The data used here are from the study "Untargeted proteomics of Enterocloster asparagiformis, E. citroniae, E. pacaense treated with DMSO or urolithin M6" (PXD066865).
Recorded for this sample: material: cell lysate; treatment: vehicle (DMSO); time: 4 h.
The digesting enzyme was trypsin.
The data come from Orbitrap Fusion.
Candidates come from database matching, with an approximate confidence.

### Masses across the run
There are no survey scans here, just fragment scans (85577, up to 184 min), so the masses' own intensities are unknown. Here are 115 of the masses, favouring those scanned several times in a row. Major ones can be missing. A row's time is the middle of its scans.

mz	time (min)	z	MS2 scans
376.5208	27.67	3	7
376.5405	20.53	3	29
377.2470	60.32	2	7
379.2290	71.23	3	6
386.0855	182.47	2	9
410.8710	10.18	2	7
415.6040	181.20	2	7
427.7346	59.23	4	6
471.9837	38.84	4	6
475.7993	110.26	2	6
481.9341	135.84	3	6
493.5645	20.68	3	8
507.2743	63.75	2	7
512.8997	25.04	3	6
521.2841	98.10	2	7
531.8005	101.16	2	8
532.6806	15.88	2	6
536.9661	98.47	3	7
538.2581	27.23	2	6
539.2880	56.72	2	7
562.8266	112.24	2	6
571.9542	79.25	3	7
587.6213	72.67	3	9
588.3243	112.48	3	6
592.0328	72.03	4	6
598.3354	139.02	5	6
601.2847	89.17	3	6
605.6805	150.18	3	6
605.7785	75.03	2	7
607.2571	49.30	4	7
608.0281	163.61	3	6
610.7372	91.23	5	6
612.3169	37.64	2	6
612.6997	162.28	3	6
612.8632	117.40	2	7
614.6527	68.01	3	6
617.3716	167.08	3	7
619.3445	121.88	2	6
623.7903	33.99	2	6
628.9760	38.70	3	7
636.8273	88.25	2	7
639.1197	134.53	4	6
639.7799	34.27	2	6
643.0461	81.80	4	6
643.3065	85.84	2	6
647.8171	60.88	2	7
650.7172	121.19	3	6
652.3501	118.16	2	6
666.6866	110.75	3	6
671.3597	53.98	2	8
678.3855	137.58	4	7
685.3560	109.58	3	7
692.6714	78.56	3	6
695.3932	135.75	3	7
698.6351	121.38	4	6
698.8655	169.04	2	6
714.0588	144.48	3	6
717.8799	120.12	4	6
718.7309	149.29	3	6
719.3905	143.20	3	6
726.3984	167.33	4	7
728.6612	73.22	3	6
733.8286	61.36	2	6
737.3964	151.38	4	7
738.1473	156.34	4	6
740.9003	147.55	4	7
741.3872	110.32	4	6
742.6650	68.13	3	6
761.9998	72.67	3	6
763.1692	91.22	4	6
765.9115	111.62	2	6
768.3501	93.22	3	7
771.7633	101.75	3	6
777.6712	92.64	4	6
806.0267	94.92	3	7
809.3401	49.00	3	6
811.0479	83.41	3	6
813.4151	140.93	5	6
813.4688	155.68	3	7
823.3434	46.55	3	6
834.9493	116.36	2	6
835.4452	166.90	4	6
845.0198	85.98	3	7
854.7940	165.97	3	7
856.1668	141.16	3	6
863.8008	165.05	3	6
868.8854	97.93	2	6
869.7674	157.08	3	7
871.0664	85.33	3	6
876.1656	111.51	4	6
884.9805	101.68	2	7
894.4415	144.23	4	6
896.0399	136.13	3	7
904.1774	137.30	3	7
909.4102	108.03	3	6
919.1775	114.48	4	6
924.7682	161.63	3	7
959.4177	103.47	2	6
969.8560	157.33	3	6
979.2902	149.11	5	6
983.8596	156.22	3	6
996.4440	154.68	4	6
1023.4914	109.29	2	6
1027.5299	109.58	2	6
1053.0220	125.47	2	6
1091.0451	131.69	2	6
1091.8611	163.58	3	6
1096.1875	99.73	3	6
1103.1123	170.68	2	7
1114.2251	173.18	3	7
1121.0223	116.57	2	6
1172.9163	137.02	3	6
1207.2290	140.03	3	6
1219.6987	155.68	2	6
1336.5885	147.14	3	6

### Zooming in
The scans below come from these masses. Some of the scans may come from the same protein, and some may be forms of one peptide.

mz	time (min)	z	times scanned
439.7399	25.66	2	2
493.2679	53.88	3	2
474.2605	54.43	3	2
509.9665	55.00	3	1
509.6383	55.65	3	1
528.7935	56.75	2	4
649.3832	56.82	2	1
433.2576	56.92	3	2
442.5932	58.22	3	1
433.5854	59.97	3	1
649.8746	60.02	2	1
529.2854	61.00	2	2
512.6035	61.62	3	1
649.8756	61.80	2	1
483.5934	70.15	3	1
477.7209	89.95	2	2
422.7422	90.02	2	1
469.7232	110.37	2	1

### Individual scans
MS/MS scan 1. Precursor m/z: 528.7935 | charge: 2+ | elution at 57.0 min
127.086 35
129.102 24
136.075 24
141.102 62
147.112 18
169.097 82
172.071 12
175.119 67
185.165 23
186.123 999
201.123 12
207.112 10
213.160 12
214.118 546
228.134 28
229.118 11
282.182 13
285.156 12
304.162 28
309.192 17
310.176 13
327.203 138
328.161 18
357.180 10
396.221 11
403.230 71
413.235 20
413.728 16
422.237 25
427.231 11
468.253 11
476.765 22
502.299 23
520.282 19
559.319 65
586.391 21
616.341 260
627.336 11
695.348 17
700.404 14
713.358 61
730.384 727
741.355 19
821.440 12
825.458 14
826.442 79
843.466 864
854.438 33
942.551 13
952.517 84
Putative peptide: NVINGGVVER
Confidence in the match: near certain, 99%
Protein: Elongation factor P (efp, A0ABV1DBD1, Enterocloster hominis)
What each peak is: {"186.123": "a2", "843.466": "y8", "730.384": "y7", "214.118": "b2", "616.341": "y6", "327.203": "b3", "826.442": "y8-NH3", "403.230": "y3", "175.119": "y1", "559.319": "y5", "713.358": "y7-NH3", "228.134": "IN internal", "304.162": "y2", "422.237": "y8 2+", "502.299": "y4", "185.165": "VI-CO internal", "413.235": "y8-H2O 2+", "520.282": "p-NH3 2+", "328.161": "NGGV internal", "309.192": "b3-H2O", "413.728": "y8-NH3 2+", "825.458": "y8-H2O", "310.176": "b3-NH3", "285.156": "ING internal", "213.160": "VI internal", "201.123": "VE-CO internal", "172.071": "NG internal", "229.118": "VE internal", "357.180": "y7-NH3 2+"}

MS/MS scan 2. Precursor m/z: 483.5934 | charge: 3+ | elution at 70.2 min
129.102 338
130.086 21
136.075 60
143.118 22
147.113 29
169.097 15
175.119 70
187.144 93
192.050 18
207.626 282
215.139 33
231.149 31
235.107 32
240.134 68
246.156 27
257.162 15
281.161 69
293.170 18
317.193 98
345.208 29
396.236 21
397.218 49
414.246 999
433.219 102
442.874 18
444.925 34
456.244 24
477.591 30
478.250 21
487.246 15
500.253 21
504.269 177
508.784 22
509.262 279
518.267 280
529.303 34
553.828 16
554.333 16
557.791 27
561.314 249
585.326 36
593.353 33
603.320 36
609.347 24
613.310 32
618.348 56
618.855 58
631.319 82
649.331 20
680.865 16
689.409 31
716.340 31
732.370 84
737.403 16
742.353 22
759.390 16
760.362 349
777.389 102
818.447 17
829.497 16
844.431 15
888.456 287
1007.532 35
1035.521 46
Putative peptide: (fo)-TFRPTEKFPAAR
Confidence in the match: very likely, 85%
Close rivals: another sequence or form - long shot, 15%
Protein: Elongation factor P (efp, A0ABV1DBD1, Enterocloster hominis)
What each peak is: {"414.246": "y4", "760.362": "b6", "888.456": "b7", "207.626": "y4 2+", "518.267": "b8 2+", "509.262": "b8-H2O 2+", "561.314": "y5", "433.219": "b3", "317.193": "y3", "732.370": "a6", "631.319": "b5", "175.119": "y1", "281.161": "y5 2+", "240.134": "PAA internal", "397.218": "y4-NH3", "1035.521": "b8", "1007.532": "a8", "613.310": "b5-H2O", "689.409": "y6", "477.591": "p-H2O 3+", "345.208": "y6 2+", "557.791": "b9-H2O 2+", "246.156": "y2", "456.244": "PTEK internal", "742.353": "b6-H2O", "508.784": "y9 2+", "396.236": "y4-H2O", "818.447": "y7", "169.097": "PA internal"}

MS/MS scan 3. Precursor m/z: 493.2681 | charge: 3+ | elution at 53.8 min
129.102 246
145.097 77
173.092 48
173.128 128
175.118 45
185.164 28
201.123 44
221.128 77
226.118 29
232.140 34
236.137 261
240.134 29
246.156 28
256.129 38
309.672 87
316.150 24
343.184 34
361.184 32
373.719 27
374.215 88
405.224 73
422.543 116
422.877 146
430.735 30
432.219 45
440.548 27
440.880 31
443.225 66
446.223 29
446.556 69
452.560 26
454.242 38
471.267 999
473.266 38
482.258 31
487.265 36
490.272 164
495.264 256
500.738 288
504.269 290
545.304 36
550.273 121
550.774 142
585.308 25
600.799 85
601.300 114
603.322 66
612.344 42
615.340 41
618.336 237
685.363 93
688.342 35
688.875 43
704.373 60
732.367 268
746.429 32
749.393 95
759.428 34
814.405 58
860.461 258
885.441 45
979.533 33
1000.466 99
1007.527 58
Putative peptide: TFRPTEKFPQAR
Confidence in the match: near certain, 99%
Protein: a variant or close relative of Elongation factor P (efp, A0ABV1DBD1, Enterocloster hominis)
What each peak is: {"471.267": "y4", "504.269": "b8 2+", "732.367": "b6", "236.137": "y4 2+", "860.461": "b7", "495.264": "b8-H2O 2+", "618.336": "y5", "374.215": "y3", "309.672": "y5 2+", "221.128": "a2", "405.224": "b3", "603.322": "b5", "704.373": "a6", "1007.527": "b8", "175.118": "y1", "688.875": "y11 2+", "615.340": "y10 2+", "454.242": "y4-NH3", "487.265": "p-H2O 3+", "979.533": "a8", "746.429": "y6", "430.735": "b7 2+", "226.118": "PQ internal", "246.156": "y2", "373.719": "y6 2+", "585.308": "b5-H2O"}

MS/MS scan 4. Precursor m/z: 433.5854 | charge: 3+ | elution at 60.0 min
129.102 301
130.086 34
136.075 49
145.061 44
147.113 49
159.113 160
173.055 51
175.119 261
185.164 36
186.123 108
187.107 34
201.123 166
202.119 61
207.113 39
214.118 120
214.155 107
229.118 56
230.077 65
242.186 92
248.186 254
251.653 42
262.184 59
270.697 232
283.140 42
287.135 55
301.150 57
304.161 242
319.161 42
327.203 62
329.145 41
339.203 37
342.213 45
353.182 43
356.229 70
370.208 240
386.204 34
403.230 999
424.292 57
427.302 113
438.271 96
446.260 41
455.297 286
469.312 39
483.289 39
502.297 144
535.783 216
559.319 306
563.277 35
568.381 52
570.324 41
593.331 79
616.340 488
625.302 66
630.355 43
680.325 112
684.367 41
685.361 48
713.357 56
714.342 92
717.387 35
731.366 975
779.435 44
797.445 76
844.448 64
Against scan 1, the neutral mass is about 242.16 Da heavier. Recurring here: that scan's y1, y2, y3, y4, y5 and y6.
Putative peptide: LKNVIN(deam)GGVVER
Confidence in the match: near certain, 99%
Protein: Elongation factor P (efp, A0ABV1DBD1, Enterocloster hominis)
What each peak is: {"403.230": "y3", "731.366": "y7", "616.340": "y6", "559.319": "y5", "455.297": "b4", "175.119": "y1", "304.161": "y2", "201.123": "IN(deam)-CO internal", "502.297": "y4", "214.118": "NV internal", "427.302": "a4", "186.123": "NV-CO internal", "438.271": "b4-NH3", "242.186": "b2", "714.342": "y7-NH3", "593.331": "y11 2+", "797.445": "b8", "356.229": "b3", "230.077": "N(deam)GG internal", "844.448": "y8", "327.203": "NVI internal", "202.119": "y3 2+", "713.357": "y7-H2O", "229.118": "IN(deam) internal", "287.135": "y2-NH3", "568.381": "b5", "173.055": "N(deam)G internal", "342.213": "KNV internal", "145.061": "N(deam)G-CO internal", "779.435": "b8-H2O", "251.653": "y4 2+", "329.145": "N(deam)GGV internal", "339.203": "b3-NH3", "386.204": "y3-NH3"}

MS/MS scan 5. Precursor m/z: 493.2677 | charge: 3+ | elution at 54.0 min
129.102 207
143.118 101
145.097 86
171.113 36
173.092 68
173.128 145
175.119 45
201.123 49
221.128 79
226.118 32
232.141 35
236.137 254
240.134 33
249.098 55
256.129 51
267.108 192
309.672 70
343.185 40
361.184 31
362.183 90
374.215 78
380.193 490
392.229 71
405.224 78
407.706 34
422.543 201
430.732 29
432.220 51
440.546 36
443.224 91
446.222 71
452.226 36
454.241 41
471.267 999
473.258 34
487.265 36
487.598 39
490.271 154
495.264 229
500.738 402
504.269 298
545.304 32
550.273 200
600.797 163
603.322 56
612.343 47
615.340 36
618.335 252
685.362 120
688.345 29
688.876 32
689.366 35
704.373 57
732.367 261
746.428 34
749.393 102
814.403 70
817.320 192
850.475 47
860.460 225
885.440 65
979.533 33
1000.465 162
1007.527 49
The same precursor as scan 3 and at about the same time. Shared peaks include scan 3's y3, y4, y4 2+, y5, y5 2+, y6, y10 2+ and y11 2+.
Putative peptide: TFRPTEKFPQAR
Confidence in the match: near certain, 99%
Protein: a variant or close relative of Elongation factor P (efp, A0ABV1DBD1, Enterocloster hominis)
What each peak is: {"471.267": "y4", "504.269": "b8 2+", "732.367": "b6", "236.137": "y4 2+", "618.335": "y5", "495.264": "b8-H2O 2+", "860.460": "b7", "221.128": "a2", "405.224": "b3", "374.215": "y3", "309.672": "y5 2+", "704.373": "a6", "603.322": "b5", "1007.527": "b8", "175.119": "y1", "454.241": "y4-NH3", "487.598": "p-NH3 3+", "487.265": "p-H2O 3+", "615.340": "y10 2+", "746.428": "y6", "979.533": "a8", "688.876": "y11 2+", "226.118": "PQ internal", "430.732": "b7 2+"}

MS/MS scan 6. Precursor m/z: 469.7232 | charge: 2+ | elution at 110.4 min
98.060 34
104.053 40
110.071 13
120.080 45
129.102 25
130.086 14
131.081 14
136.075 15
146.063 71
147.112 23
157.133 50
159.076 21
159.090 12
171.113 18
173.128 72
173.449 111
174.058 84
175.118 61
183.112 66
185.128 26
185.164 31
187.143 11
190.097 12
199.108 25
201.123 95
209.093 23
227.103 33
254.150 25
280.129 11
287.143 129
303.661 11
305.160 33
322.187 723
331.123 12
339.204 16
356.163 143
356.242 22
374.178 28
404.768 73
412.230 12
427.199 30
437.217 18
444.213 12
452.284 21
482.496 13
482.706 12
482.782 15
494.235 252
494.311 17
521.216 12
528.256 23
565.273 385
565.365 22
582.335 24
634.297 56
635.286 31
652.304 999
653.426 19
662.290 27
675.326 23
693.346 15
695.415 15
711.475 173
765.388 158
Putative peptide: (ac)-MISAGDFR
Confidence in the match: near certain, 99%
Protein: Elongation factor P (efp, A0ABV1DBD1, Enterocloster hominis)
What each peak is: {"652.304": "y6", "322.187": "y2", "565.273": "y5", "494.235": "y4", "765.388": "y7", "356.163": "b3-H2O", "287.143": "b2", "201.123": "IS internal", "174.058": "b1", "173.128": "IS-CO internal", "146.063": "a1", "183.112": "IS-H2O internal", "175.118": "y1", "634.297": "y6-H2O", "120.080": "imm F", "104.053": "imm M", "305.160": "y2-NH3", "427.199": "b4-H2O", "374.178": "b3", "159.076": "SA internal", "437.217": "y3", "131.081": "SA-CO internal", "331.123": "SAGD internal"}

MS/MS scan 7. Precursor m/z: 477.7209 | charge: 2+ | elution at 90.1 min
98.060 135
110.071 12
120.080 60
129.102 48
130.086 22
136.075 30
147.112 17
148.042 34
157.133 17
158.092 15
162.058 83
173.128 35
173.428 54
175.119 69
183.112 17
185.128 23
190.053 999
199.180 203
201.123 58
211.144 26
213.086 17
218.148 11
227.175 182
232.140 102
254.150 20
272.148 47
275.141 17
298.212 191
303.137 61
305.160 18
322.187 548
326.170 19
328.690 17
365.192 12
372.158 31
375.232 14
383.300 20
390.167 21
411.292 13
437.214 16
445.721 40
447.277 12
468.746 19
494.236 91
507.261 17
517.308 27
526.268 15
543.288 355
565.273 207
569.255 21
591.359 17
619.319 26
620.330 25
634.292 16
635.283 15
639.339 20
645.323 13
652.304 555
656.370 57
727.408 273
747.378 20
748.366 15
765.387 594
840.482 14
Compared with scan 6, the neutral mass is about 16.00 Da heavier. Shared peaks include that scan's y1, y2, y3, y4, y5, y6 and y7. Shifted by that mass: scan 6's b1 to 190.053, b2 to 303.137, b3 to 390.167.
Putative peptide: (ac)-M(ox)ISAGDFR
Confidence in the match: near certain, 99%
Protein: Elongation factor P (efp, A0ABV1DBD1, Enterocloster hominis)
What each peak is: {"190.053": "b1", "765.387": "y7", "652.304": "y6", "322.187": "y2", "565.273": "y5", "494.236": "y4", "162.058": "a1", "175.119": "y1", "303.137": "b2", "120.080": "imm F", "201.123": "IS internal", "445.721": "p-CH4SO 2+", "173.128": "IS-CO internal", "372.158": "b3-H2O", "569.255": "b6-CH4SO", "390.167": "b3", "747.378": "y7-H2O", "326.170": "b3-CH4SO", "305.160": "y2-NH3", "183.112": "IS-H2O internal", "275.141": "a2", "634.292": "y6-H2O", "437.214": "y3", "158.092": "y1-NH3", "635.283": "y6-NH3", "748.366": "y7-NH3"}

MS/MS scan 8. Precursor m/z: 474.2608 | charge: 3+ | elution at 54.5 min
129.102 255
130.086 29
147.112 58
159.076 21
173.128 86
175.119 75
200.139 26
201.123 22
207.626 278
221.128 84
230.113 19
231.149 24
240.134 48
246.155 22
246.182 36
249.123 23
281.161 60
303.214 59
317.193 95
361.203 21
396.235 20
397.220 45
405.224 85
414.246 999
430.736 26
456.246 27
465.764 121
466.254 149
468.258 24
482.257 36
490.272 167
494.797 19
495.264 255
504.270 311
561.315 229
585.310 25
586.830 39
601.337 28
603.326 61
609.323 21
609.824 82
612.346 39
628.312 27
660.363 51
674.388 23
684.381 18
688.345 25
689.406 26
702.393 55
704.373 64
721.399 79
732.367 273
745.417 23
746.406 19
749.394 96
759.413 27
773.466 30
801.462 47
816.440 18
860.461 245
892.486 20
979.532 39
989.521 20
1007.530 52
Relative to scan 2, the neutral mass is about 28.00 Da lighter. Shared peaks include scan 2's y1, y2, y3, y4, y4 2+, y5, y5 2+ and y6. Shifted by that mass: scan 2's b3 to 405.224, b5 to 603.326, b6 to 732.367, b7 to 860.461, b8 to 1007.530.
Putative peptide: TFRPTEKFPAAR
Confidence in the match: near certain, 99%
Protein: Elongation factor P (efp, A0ABV1DBD1, Enterocloster hominis)
What each peak is: {"414.246": "y4", "504.270": "b8 2+", "207.626": "y4 2+", "732.367": "b6", "495.264": "b8-H2O 2+", "860.461": "b7", "561.315": "y5", "317.193": "y3", "405.224": "b3", "221.128": "a2", "175.119": "y1", "704.373": "a6", "603.326": "b5", "281.161": "y5 2+", "1007.530": "b8", "660.363": "y11 2+", "240.134": "PAA internal", "397.220": "y4-NH3", "586.830": "y10 2+", "979.532": "a8", "456.246": "PTEK internal", "689.406": "y6", "430.736": "b7 2+", "585.310": "b5-H2O", "468.258": "p-H2O 3+", "249.123": "b2", "246.155": "y2", "396.235": "y4-H2O", "989.521": "b8-H2O"}

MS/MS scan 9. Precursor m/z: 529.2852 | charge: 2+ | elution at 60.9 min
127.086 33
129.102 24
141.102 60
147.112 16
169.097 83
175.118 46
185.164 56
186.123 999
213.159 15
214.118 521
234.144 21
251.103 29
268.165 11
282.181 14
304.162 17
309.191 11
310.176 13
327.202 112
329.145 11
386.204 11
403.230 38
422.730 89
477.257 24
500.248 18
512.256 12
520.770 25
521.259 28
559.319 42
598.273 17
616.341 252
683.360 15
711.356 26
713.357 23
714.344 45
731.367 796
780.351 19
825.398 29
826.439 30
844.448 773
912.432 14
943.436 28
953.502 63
Compared with scan 1, the neutral mass is about 0.98 Da heavier. Shared peaks include that scan's b2, b3, y1, y2, y3, y5 and y6. Shifted by that mass, divided by the ion's charge: scan 1's y7 to 731.367, y8 to 844.448, y8 2+ to 422.730.
Putative peptide: NVIN(deam)GGVVER
Confidence in the match: near certain, 99%
Protein: Elongation factor P (efp, A0ABV1DBD1, Enterocloster hominis)
What each peak is: {"186.123": "a2", "731.367": "y7", "844.448": "y8", "214.118": "b2", "616.341": "y6", "327.202": "b3", "422.730": "y8 2+", "185.164": "VI-CO internal", "175.118": "y1", "714.344": "y7-NH3", "559.319": "y5", "403.230": "y3", "826.439": "y8-H2O", "520.770": "p-NH3 2+", "713.357": "y7-H2O", "304.162": "y2", "213.159": "VI internal", "310.176": "b3-NH3", "309.191": "b3-H2O", "329.145": "N(deam)GGV internal", "386.204": "y3-NH3"}

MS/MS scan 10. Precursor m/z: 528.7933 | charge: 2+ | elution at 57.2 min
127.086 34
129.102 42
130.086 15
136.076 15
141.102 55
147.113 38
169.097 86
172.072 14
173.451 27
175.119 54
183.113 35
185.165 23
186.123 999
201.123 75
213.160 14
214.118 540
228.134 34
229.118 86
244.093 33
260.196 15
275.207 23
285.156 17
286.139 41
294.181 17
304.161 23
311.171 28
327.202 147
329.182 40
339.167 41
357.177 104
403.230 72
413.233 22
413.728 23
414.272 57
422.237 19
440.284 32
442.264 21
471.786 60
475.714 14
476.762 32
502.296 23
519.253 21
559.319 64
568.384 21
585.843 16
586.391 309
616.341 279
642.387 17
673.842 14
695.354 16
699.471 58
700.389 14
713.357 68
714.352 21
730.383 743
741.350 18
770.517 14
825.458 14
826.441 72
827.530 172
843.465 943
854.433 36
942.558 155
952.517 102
The same precursor as scan 1 and at about the same time. Recurring here: that scan's y2, y3, y4, y5, y6, y7, y8 and y8 2+.
Putative peptide: NVINGGVVER
Confidence in the match: near certain, 99%
Protein: Elongation factor P (efp, A0ABV1DBD1, Enterocloster hominis)
What each peak is: {"186.123": "a2", "843.465": "y8", "730.383": "y7", "214.118": "b2", "616.341": "y6", "327.202": "b3", "826.441": "y8-NH3", "403.230": "y3", "713.357": "y7-NH3", "559.319": "y5", "175.119": "y1", "228.134": "IN internal", "185.165": "VI-CO internal", "502.296": "y4", "304.161": "y2", "413.728": "y8-NH3 2+", "413.233": "y8-H2O 2+", "422.237": "y8 2+", "285.156": "ING internal", "213.160": "VI internal", "825.458": "y8-H2O", "172.072": "NG internal"}
Likely also present: IDGAIPTIKK, 2+, precursor 528.33. Ions: y1 147.113, b2 229.118, y2 275.207, b3 286.139, b4 357.177, y5 586.391, y6 699.471, y7 770.517, y8 827.530, y9 942.558

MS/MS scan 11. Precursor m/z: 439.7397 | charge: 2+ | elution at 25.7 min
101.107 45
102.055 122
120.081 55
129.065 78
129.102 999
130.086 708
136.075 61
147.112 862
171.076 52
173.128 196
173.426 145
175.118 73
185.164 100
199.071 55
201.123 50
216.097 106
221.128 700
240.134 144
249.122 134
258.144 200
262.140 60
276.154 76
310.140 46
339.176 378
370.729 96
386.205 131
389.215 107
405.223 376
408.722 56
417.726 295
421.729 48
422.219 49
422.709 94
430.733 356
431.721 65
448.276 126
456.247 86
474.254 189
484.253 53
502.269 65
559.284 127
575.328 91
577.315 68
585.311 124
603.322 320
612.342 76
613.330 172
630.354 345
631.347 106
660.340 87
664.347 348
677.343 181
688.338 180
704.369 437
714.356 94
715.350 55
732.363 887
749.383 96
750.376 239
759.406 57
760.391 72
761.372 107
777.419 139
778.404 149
Relative to scan 8, this peptide measures about 542.30 Da lighter. The peaks in common include that scan's b2, b3, b5 and b6. Shifted by that mass, divided by the ion's charge: scan 8's y6 to 147.112 (y1 here), y11 2+ to 389.215 (y6 2+ here).
Putative peptide: TFRPTEK
Confidence in the match: near certain, 99%
Protein: Elongation factor P (efp, A0ABV1DBD1, Enterocloster hominis)
What each peak is: {"129.102": "y1-H2O", "732.363": "b6", "147.112": "y1", "130.086": "y1-NH3", "221.128": "a2", "704.369": "a6", "405.223": "b3", "430.733": "p-H2O 2+", "630.354": "y5", "603.322": "b5", "258.144": "y2-H2O", "474.254": "y4", "613.330": "y5-NH3", "777.419": "y6", "249.122": "b2", "585.311": "b5-H2O", "102.055": "imm E", "389.215": "y6 2+", "714.356": "b6-H2O", "575.328": "a5", "456.247": "y4-H2O", "276.154": "y2", "612.342": "y5-H2O", "760.391": "y6-NH3", "759.406": "y6-H2O", "120.081": "imm F", "484.253": "RPTE internal", "101.107": "imm K"}

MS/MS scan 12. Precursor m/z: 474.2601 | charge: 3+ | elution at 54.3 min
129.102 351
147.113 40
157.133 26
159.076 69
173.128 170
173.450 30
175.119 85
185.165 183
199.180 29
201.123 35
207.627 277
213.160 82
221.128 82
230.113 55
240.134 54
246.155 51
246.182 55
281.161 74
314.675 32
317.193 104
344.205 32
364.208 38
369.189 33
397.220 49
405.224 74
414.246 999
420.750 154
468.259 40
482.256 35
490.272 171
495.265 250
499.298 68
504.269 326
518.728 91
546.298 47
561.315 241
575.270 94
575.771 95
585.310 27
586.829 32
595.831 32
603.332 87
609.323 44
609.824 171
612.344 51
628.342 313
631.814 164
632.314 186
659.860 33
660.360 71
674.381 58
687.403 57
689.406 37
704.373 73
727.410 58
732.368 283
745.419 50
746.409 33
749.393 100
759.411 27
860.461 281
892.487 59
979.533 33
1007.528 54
Same precursor as scan 8 and at about the same time. Shared peaks include that scan's y3, y4, y4 2+, y5, y5 2+, y6, y10 2+ and y11 2+.
Putative peptide: TFRPTEKFPAAR
Confidence in the match: near certain, 99%
Protein: Elongation factor P (efp, A0ABV1DBD1, Enterocloster hominis)
What each peak is: {"414.246": "y4", "504.269": "b8 2+", "732.368": "b6", "860.461": "b7", "207.627": "y4 2+", "495.265": "b8-H2O 2+", "561.315": "y5", "317.193": "y3", "175.119": "y1", "221.128": "a2", "281.161": "y5 2+", "405.224": "b3", "704.373": "a6", "660.360": "y11 2+", "240.134": "PAA internal", "1007.528": "b8", "246.155": "y2", "397.220": "y4-NH3", "468.259": "p-H2O 3+", "689.406": "y6", "979.533": "a8", "586.829": "y10 2+", "585.310": "b5-H2O"}
Likely also present: TGAVAQFAAGGKDVK, 3+, precursor 473.92. Ions: y1 147.113, b2 159.076, b3 230.113, y2 246.182, y7 674.381, y8 745.419, y9 892.487

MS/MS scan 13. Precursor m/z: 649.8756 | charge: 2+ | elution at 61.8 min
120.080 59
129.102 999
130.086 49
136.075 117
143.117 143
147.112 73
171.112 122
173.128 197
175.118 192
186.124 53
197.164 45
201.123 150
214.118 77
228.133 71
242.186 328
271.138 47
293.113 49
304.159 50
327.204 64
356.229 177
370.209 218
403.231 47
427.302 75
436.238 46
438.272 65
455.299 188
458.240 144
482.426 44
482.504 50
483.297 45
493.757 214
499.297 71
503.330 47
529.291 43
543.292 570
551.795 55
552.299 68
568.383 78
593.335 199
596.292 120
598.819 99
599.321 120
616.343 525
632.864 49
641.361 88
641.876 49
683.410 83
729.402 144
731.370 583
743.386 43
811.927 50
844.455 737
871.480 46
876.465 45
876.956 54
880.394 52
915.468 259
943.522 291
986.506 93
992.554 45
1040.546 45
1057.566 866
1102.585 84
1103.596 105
Same neutral mass as scan 4, at another charge, but 2 min later. Shared peaks include scan 4's b5, y1, y2, y3, y6, y7, y8 and y11 2+.
Putative peptide: LKNVIN(deam)GGVVER
Confidence in the match: near certain, 99%
Protein: Elongation factor P (efp, A0ABV1DBD1, Enterocloster hominis)
What each peak is: {"1057.566": "y10", "844.455": "y8", "731.370": "y7", "616.343": "y6", "242.186": "b2", "943.522": "y9", "593.335": "y11 2+", "175.118": "y1", "455.299": "b4", "356.229": "b3", "599.321": "y6-NH3", "641.361": "p-NH3 2+", "683.410": "b6", "568.383": "b5", "214.118": "NV internal", "427.302": "a4", "438.272": "b4-NH3", "327.204": "NVI internal", "186.124": "NV-CO internal", "304.159": "y2", "403.231": "y3", "1040.546": "y10-NH3", "529.291": "y10 2+"}

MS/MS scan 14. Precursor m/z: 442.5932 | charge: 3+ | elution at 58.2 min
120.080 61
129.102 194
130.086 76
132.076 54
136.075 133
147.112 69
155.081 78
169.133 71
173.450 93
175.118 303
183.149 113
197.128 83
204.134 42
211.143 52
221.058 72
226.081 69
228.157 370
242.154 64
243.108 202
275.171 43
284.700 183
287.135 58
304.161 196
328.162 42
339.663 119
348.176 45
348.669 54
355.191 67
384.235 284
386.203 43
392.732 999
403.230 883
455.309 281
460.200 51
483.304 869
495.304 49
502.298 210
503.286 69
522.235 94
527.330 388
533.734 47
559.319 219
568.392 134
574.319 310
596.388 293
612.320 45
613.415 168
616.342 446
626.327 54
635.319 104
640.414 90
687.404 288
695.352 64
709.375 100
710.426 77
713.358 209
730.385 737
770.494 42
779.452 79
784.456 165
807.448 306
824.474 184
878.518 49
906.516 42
Against scan 1, the neutral mass is about 269.19 Da heavier. Recurring here: that scan's y1, y2, y3, y4, y5, y6 and y7. Shifted by that mass: scan 1's b2 to 483.304 (b4 here), b3 to 596.388 (b5 here).
Putative peptide: LRNVINGGVVER
Confidence in the match: near certain, 99%
Protein: a variant or close relative of Elongation factor P (efp, A0ABV1DBD1, Enterocloster hominis)
What each peak is: {"403.230": "y3", "483.304": "b4", "730.385": "y7", "616.342": "y6", "807.448": "b8-NH3", "175.118": "y1", "596.388": "b5", "384.235": "b3", "455.309": "a4", "559.319": "y5", "502.298": "y4", "713.358": "y7-NH3", "304.161": "y2", "824.474": "b8", "568.392": "a5", "710.426": "b6", "242.154": "b4 2+", "287.135": "y2-NH3", "386.203": "y3-NH3", "328.162": "NGGV internal", "906.516": "b9-NH3"}

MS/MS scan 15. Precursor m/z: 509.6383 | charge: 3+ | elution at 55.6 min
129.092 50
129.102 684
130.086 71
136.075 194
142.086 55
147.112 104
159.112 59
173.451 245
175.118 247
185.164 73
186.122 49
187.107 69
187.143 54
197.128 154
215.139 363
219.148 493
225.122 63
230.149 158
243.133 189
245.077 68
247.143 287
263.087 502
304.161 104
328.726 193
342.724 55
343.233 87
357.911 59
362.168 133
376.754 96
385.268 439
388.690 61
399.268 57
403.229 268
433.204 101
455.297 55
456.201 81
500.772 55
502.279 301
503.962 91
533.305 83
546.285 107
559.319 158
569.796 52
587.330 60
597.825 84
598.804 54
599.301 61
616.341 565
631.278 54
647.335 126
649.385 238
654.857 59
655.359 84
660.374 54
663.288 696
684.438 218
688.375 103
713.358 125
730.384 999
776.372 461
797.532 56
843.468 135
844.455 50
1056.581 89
Relative to scan 1, the neutral mass is about 470.32 Da heavier. Shared peaks include scan 1's y1, y2, y3, y5, y6, y7 and y8. Shifted by that mass: scan 1's b2 to 684.438 (b6 here), b3 to 797.532 (b7 here).
Putative peptide: TKLKNVINGGVVER
Confidence in the match: near certain, 99%
Protein: Elongation factor P (efp, A0ABV1DBD1, Enterocloster hominis)
What each peak is: {"730.384": "y7", "616.341": "y6", "403.229": "y3", "175.118": "y1", "649.385": "y12 2+", "684.438": "b6", "230.149": "b2", "559.319": "y5", "843.468": "y8", "713.358": "y7-NH3", "304.161": "y2", "503.962": "p-NH3 3+", "1056.581": "y10", "343.233": "b3", "399.268": "b7 2+", "797.532": "b7", "455.297": "LKNV internal", "342.724": "b6 2+"}

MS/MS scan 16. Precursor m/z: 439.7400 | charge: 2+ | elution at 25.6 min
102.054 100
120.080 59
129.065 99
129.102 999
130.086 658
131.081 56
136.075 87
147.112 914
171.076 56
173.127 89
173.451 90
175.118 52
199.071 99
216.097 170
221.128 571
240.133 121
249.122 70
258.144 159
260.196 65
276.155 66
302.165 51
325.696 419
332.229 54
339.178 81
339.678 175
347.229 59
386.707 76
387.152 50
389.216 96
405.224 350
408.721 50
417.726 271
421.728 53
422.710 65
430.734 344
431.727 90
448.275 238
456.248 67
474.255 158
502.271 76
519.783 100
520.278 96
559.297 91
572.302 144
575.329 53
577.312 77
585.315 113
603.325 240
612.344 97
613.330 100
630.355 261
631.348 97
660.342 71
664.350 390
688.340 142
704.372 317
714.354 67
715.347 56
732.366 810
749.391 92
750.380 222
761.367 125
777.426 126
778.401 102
Same precursor as scan 11 and at about the same time. The peaks in common include that scan's b5, b6, y1, y2, y4, y5, y6 and y6 2+.
Putative peptide: TFRPTEK
Confidence in the match: near certain, 99%
Protein: Elongation factor P (efp, A0ABV1DBD1, Enterocloster hominis)
What each peak is: {"129.102": "y1-H2O", "147.112": "y1", "732.366": "b6", "130.086": "y1-NH3", "221.128": "a2", "405.224": "b3", "430.734": "p-H2O 2+", "704.372": "a6", "630.355": "y5", "603.325": "b5", "258.144": "y2-H2O", "474.255": "y4", "777.426": "y6", "585.315": "b5-H2O", "613.330": "y5-NH3", "102.054": "imm E", "612.344": "y5-H2O", "389.216": "y6 2+", "502.271": "b4", "249.122": "b2", "714.354": "b6-H2O", "456.248": "y4-H2O", "276.155": "y2", "120.080": "imm F", "575.329": "a5", "302.165": "b5 2+"}

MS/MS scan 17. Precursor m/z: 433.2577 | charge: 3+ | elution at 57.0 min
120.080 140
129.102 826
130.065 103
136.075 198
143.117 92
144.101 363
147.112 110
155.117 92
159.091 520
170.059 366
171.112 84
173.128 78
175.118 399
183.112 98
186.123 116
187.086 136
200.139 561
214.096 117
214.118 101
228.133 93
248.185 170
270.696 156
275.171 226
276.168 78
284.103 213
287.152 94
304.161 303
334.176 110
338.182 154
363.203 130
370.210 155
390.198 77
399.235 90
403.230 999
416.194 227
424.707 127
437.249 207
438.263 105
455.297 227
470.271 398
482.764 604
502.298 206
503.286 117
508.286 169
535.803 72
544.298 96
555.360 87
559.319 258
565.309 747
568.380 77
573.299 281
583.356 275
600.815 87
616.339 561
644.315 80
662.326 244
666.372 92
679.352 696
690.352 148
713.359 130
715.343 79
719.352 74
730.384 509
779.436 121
Compared with scan 4, the neutral mass is about 0.98 Da lighter. The peaks in common include scan 4's b4, b5, y1, y2, y3, y4, y5 and y6. Shifted by that mass: that scan's y7 to 730.384.
Putative peptide: LKNVINGGVVER
Confidence in the match: near certain, 99%
Protein: Elongation factor P (efp, A0ABV1DBD1, Enterocloster hominis)
What each peak is: {"403.230": "y3", "616.339": "y6", "730.384": "y7", "175.118": "y1", "304.161": "y2", "559.319": "y5", "455.297": "b4", "502.298": "y4", "713.359": "y7-NH3", "779.436": "b8-NH3", "214.118": "GGV internal", "568.380": "b5"}

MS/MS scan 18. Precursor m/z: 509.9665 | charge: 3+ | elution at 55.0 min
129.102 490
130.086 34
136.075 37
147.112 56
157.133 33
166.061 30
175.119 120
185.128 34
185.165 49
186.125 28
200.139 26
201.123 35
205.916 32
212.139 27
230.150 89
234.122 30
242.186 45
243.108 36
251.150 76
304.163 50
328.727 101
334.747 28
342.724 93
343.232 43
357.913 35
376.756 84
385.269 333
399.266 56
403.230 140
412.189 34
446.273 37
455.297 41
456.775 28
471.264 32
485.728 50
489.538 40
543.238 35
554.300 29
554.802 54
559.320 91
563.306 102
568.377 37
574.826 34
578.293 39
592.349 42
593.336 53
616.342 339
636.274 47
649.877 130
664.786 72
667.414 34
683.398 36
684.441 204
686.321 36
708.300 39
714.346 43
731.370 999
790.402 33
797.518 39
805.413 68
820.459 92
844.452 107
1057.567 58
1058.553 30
Relative to scan 15, the neutral mass is about 0.98 Da heavier. The peaks in common include scan 15's b6 2+, b7, b7 2+, y1, y2, y3, y5 and y6. Shifted by that mass, divided by the ion's charge: that scan's y7 to 731.370, y8 to 844.452, y10 to 1057.567, y12 2+ to 649.877.
Putative peptide: TKLKNVIN(deam)GGVVER
Confidence in the match: near certain, 99%
Protein: Elongation factor P (efp, A0ABV1DBD1, Enterocloster hominis)
What each peak is: {"731.370": "y7", "616.342": "y6", "684.441": "b6", "403.230": "y3", "649.877": "y12 2+", "175.119": "y1", "844.452": "y8", "342.724": "b6 2+", "559.320": "y5", "230.150": "b2", "1057.567": "y10", "399.266": "b7 2+", "593.336": "y11 2+", "304.163": "y2", "242.186": "KL internal", "714.346": "y7-NH3", "343.232": "b3", "455.297": "LKNV internal", "797.518": "b7", "667.414": "b6-NH3", "456.775": "b8 2+", "212.139": "b2-H2O"}

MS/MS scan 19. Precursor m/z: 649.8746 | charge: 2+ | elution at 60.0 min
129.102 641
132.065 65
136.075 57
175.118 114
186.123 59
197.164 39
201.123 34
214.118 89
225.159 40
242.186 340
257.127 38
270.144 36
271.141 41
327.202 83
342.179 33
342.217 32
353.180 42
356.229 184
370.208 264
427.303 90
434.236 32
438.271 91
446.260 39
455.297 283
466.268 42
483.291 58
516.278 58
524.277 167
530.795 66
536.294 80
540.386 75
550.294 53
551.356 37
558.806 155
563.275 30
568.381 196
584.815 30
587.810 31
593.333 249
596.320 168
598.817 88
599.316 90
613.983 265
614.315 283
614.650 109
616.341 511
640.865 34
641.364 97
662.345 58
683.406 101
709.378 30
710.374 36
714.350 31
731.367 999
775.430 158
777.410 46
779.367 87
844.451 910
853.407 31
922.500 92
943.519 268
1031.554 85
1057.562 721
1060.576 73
The same neutral mass as scan 4, at another charge and at about the same time. The peaks in common include that scan's b3, b4, b5, y1, y6, y7, y8 and y11 2+.
Putative peptide: LKNVIN(deam)GGVVER
Confidence in the match: near certain, 99%
Protein: Elongation factor P (efp, A0ABV1DBD1, Enterocloster hominis)
What each peak is: {"731.367": "y7", "844.451": "y8", "1057.562": "y10", "616.341": "y6", "242.186": "b2", "455.297": "b4", "943.519": "y9", "593.333": "y11 2+", "568.381": "b5", "356.229": "b3", "175.118": "y1", "683.406": "b6", "641.364": "p-NH3 2+", "438.271": "b4-NH3", "599.316": "y6-NH3", "427.303": "a4", "214.118": "NV internal", "327.202": "NVI internal", "540.386": "a5", "186.123": "NV-CO internal", "225.159": "b2-NH3", "551.356": "b5-NH3", "640.865": "p-H2O 2+", "584.815": "y11-NH3 2+"}

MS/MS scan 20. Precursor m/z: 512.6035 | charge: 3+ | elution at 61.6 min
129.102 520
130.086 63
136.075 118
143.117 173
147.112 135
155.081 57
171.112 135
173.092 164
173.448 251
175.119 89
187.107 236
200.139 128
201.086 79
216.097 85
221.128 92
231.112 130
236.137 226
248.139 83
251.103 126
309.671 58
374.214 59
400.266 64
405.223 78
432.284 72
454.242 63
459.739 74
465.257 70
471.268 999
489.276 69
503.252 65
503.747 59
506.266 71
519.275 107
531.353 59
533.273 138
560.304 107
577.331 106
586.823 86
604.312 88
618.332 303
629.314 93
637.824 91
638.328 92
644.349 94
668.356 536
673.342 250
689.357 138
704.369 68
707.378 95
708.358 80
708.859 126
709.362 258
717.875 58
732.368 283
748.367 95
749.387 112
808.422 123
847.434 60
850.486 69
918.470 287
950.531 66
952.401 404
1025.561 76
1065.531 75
Relative to scan 3, this peptide measures about 58.01 Da heavier. Recurring here: that scan's b3, b6, y1, y3, y4, y4 2+, y5 and y5 2+. Shifted by that mass, divided by the ion's charge: scan 3's b7 to 918.470, b7 2+ to 459.739, b8 to 1065.531, b8 2+ to 533.273, y10 2+ to 644.349.
Putative peptide: TFRPTEK(cm)FPQAR
Confidence in the match: likely, 75%
Close rivals: another sequence or form - long shot, 25%
Protein: a variant or close relative of Elongation factor P (efp, A0ABV1DBD1, Enterocloster hominis), if the peptide is right
What each peak is: {"471.268": "y4", "618.332": "y5", "918.470": "b7", "732.368": "b6", "709.362": "y11-NH3 2+", "236.137": "y4 2+", "533.273": "b8 2+", "231.112": "b2-H2O", "644.349": "y10 2+", "221.128": "a2", "175.119": "y1", "405.223": "b3", "1065.531": "b8", "459.739": "b7 2+", "704.369": "a6", "454.242": "y4-NH3", "374.214": "y3", "717.875": "y11 2+", "309.671": "y5 2+"}

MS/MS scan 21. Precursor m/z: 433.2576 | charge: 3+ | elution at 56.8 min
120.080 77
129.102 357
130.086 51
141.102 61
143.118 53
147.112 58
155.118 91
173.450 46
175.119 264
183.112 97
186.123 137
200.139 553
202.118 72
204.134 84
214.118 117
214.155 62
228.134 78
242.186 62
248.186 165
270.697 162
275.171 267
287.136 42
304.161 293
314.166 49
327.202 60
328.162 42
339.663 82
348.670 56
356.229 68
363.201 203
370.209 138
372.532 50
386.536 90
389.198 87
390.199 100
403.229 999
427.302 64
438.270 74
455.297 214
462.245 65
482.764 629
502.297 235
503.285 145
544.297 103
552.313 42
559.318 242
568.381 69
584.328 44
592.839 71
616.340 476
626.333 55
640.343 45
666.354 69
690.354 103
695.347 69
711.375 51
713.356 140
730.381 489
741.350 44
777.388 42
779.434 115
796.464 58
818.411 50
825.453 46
Same precursor as scan 17 and at about the same time. Shared peaks include scan 17's b5, y1, y2, y3, y4, y5, y6 and y7.
Putative peptide: LKNVINGGVVER
Confidence in the match: near certain, 99%
Protein: Elongation factor P (efp, A0ABV1DBD1, Enterocloster hominis)
What each peak is: {"403.229": "y3", "200.139": "IN-CO internal", "730.381": "y7", "616.340": "y6", "304.161": "y2", "175.119": "y1", "559.318": "y5", "502.297": "y4", "455.297": "b4", "713.356": "y7-NH3", "186.123": "NV-CO internal", "214.118": "NV internal", "779.434": "b8-NH3", "228.134": "IN internal", "438.270": "b4-NH3", "202.118": "y3 2+", "592.839": "y11 2+", "568.381": "b5", "356.229": "b3", "427.302": "a4", "242.186": "b2", "327.202": "NVI internal", "796.464": "b8", "825.453": "y8-H2O", "584.328": "y11-NH3 2+", "287.136": "y2-NH3", "328.162": "NGGV internal"}

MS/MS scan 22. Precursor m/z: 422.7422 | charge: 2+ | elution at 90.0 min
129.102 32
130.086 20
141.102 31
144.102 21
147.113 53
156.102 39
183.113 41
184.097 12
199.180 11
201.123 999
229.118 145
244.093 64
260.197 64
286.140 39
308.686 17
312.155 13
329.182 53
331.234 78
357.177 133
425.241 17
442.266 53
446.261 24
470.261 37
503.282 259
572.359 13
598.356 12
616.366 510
Putative peptide: DIIGDALK
Confidence in the match: near certain, 99%
Protein: Elongation factor P (efp, A0ABV1DBD1, Enterocloster hominis)
What each peak is: {"201.123": "a2", "616.366": "y6", "503.282": "y5", "229.118": "b2", "357.177": "IGDA internal", "331.234": "y3", "244.093": "GDA internal", "260.197": "y2", "147.113": "y1", "286.140": "IGD internal", "129.102": "y1-H2O", "446.261": "y4", "130.086": "y1-NH3", "308.686": "y6 2+", "598.356": "y6-H2O"}

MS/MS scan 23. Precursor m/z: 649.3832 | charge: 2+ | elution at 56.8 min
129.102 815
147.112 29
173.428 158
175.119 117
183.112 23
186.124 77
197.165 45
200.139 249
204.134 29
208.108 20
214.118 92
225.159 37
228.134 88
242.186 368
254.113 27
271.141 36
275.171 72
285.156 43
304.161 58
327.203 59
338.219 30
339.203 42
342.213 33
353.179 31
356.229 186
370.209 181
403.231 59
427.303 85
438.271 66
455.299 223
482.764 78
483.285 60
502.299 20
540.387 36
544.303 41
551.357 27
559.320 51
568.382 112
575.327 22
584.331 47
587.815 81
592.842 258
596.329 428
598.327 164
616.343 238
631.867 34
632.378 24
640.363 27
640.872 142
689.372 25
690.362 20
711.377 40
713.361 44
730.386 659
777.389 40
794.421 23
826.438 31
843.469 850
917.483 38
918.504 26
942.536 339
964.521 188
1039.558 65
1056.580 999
Same neutral mass as scan 17, in a different charge state and at about the same time. Recurring here: scan 17's b5, y1, y2, y3, y4, y5, y6 and y7.
Putative peptide: LKNVINGGVVER
Confidence in the match: near certain, 99%
Protein: Elongation factor P (efp, A0ABV1DBD1, Enterocloster hominis)
What each peak is: {"1056.580": "y10", "843.469": "y8", "730.386": "y7", "242.186": "b2", "942.536": "y9", "592.842": "y11 2+", "200.139": "IN-CO internal", "616.343": "y6", "455.299": "b4", "356.229": "b3", "598.327": "y6-H2O", "640.872": "p-NH3 2+", "175.119": "y1", "568.382": "b5", "214.118": "NV internal", "228.134": "IN internal", "427.303": "a4", "186.124": "NV-CO internal", "438.271": "b4-NH3", "1039.558": "y10-NH3", "327.203": "NVI internal", "403.231": "y3", "304.161": "y2", "559.320": "y5", "584.331": "y11-NH3 2+", "713.361": "y7-NH3", "285.156": "ING internal", "339.203": "b3-NH3", "225.159": "b2-NH3", "540.387": "a5", "342.213": "KNV internal", "826.438": "y8-NH3", "338.219": "b3-H2O", "551.357": "b5-NH3", "502.299": "y4"}

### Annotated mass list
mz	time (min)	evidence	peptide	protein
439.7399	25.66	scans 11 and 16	TFRPTEK	efp
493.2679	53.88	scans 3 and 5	TFRPTEKFPQAR	a variant or close relative of efp
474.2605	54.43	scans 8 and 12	TFRPTEKFPAAR	efp
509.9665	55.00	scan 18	TKLKNVIN(deam)GGVVER	efp
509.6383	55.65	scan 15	TKLKNVINGGVVER	efp
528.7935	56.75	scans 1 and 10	NVINGGVVER	efp
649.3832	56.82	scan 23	LKNVINGGVVER	efp
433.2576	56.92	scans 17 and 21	LKNVINGGVVER	efp
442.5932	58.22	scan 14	LRNVINGGVVER	a variant or close relative of efp
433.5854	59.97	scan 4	LKNVIN(deam)GGVVER	efp
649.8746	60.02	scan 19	LKNVIN(deam)GGVVER	efp
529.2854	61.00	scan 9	NVIN(deam)GGVVER	efp
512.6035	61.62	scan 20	TFRPTEK(cm)FPQAR (uncertain)	a variant or close relative of efp, if the peptide is right
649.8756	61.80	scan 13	LKNVIN(deam)GGVVER	efp
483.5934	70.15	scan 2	(fo)-TFRPTEKFPAAR	efp
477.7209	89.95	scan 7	(ac)-M(ox)ISAGDFR	efp
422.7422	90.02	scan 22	DIIGDALK	efp
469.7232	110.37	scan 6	(ac)-MISAGDFR	efp

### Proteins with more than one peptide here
- Scans 1, 2, 3, 4, 5, 6, 7, 8, 9, 10, 11, 12, 13, 14, 15, 16, 17, 18, 19, 21, 22 and 23: 9 peptides of Elongation factor P (efp, A0ABV1DBD1, Enterocloster hominis) or of its close relatives. Scan 20 may belong here too.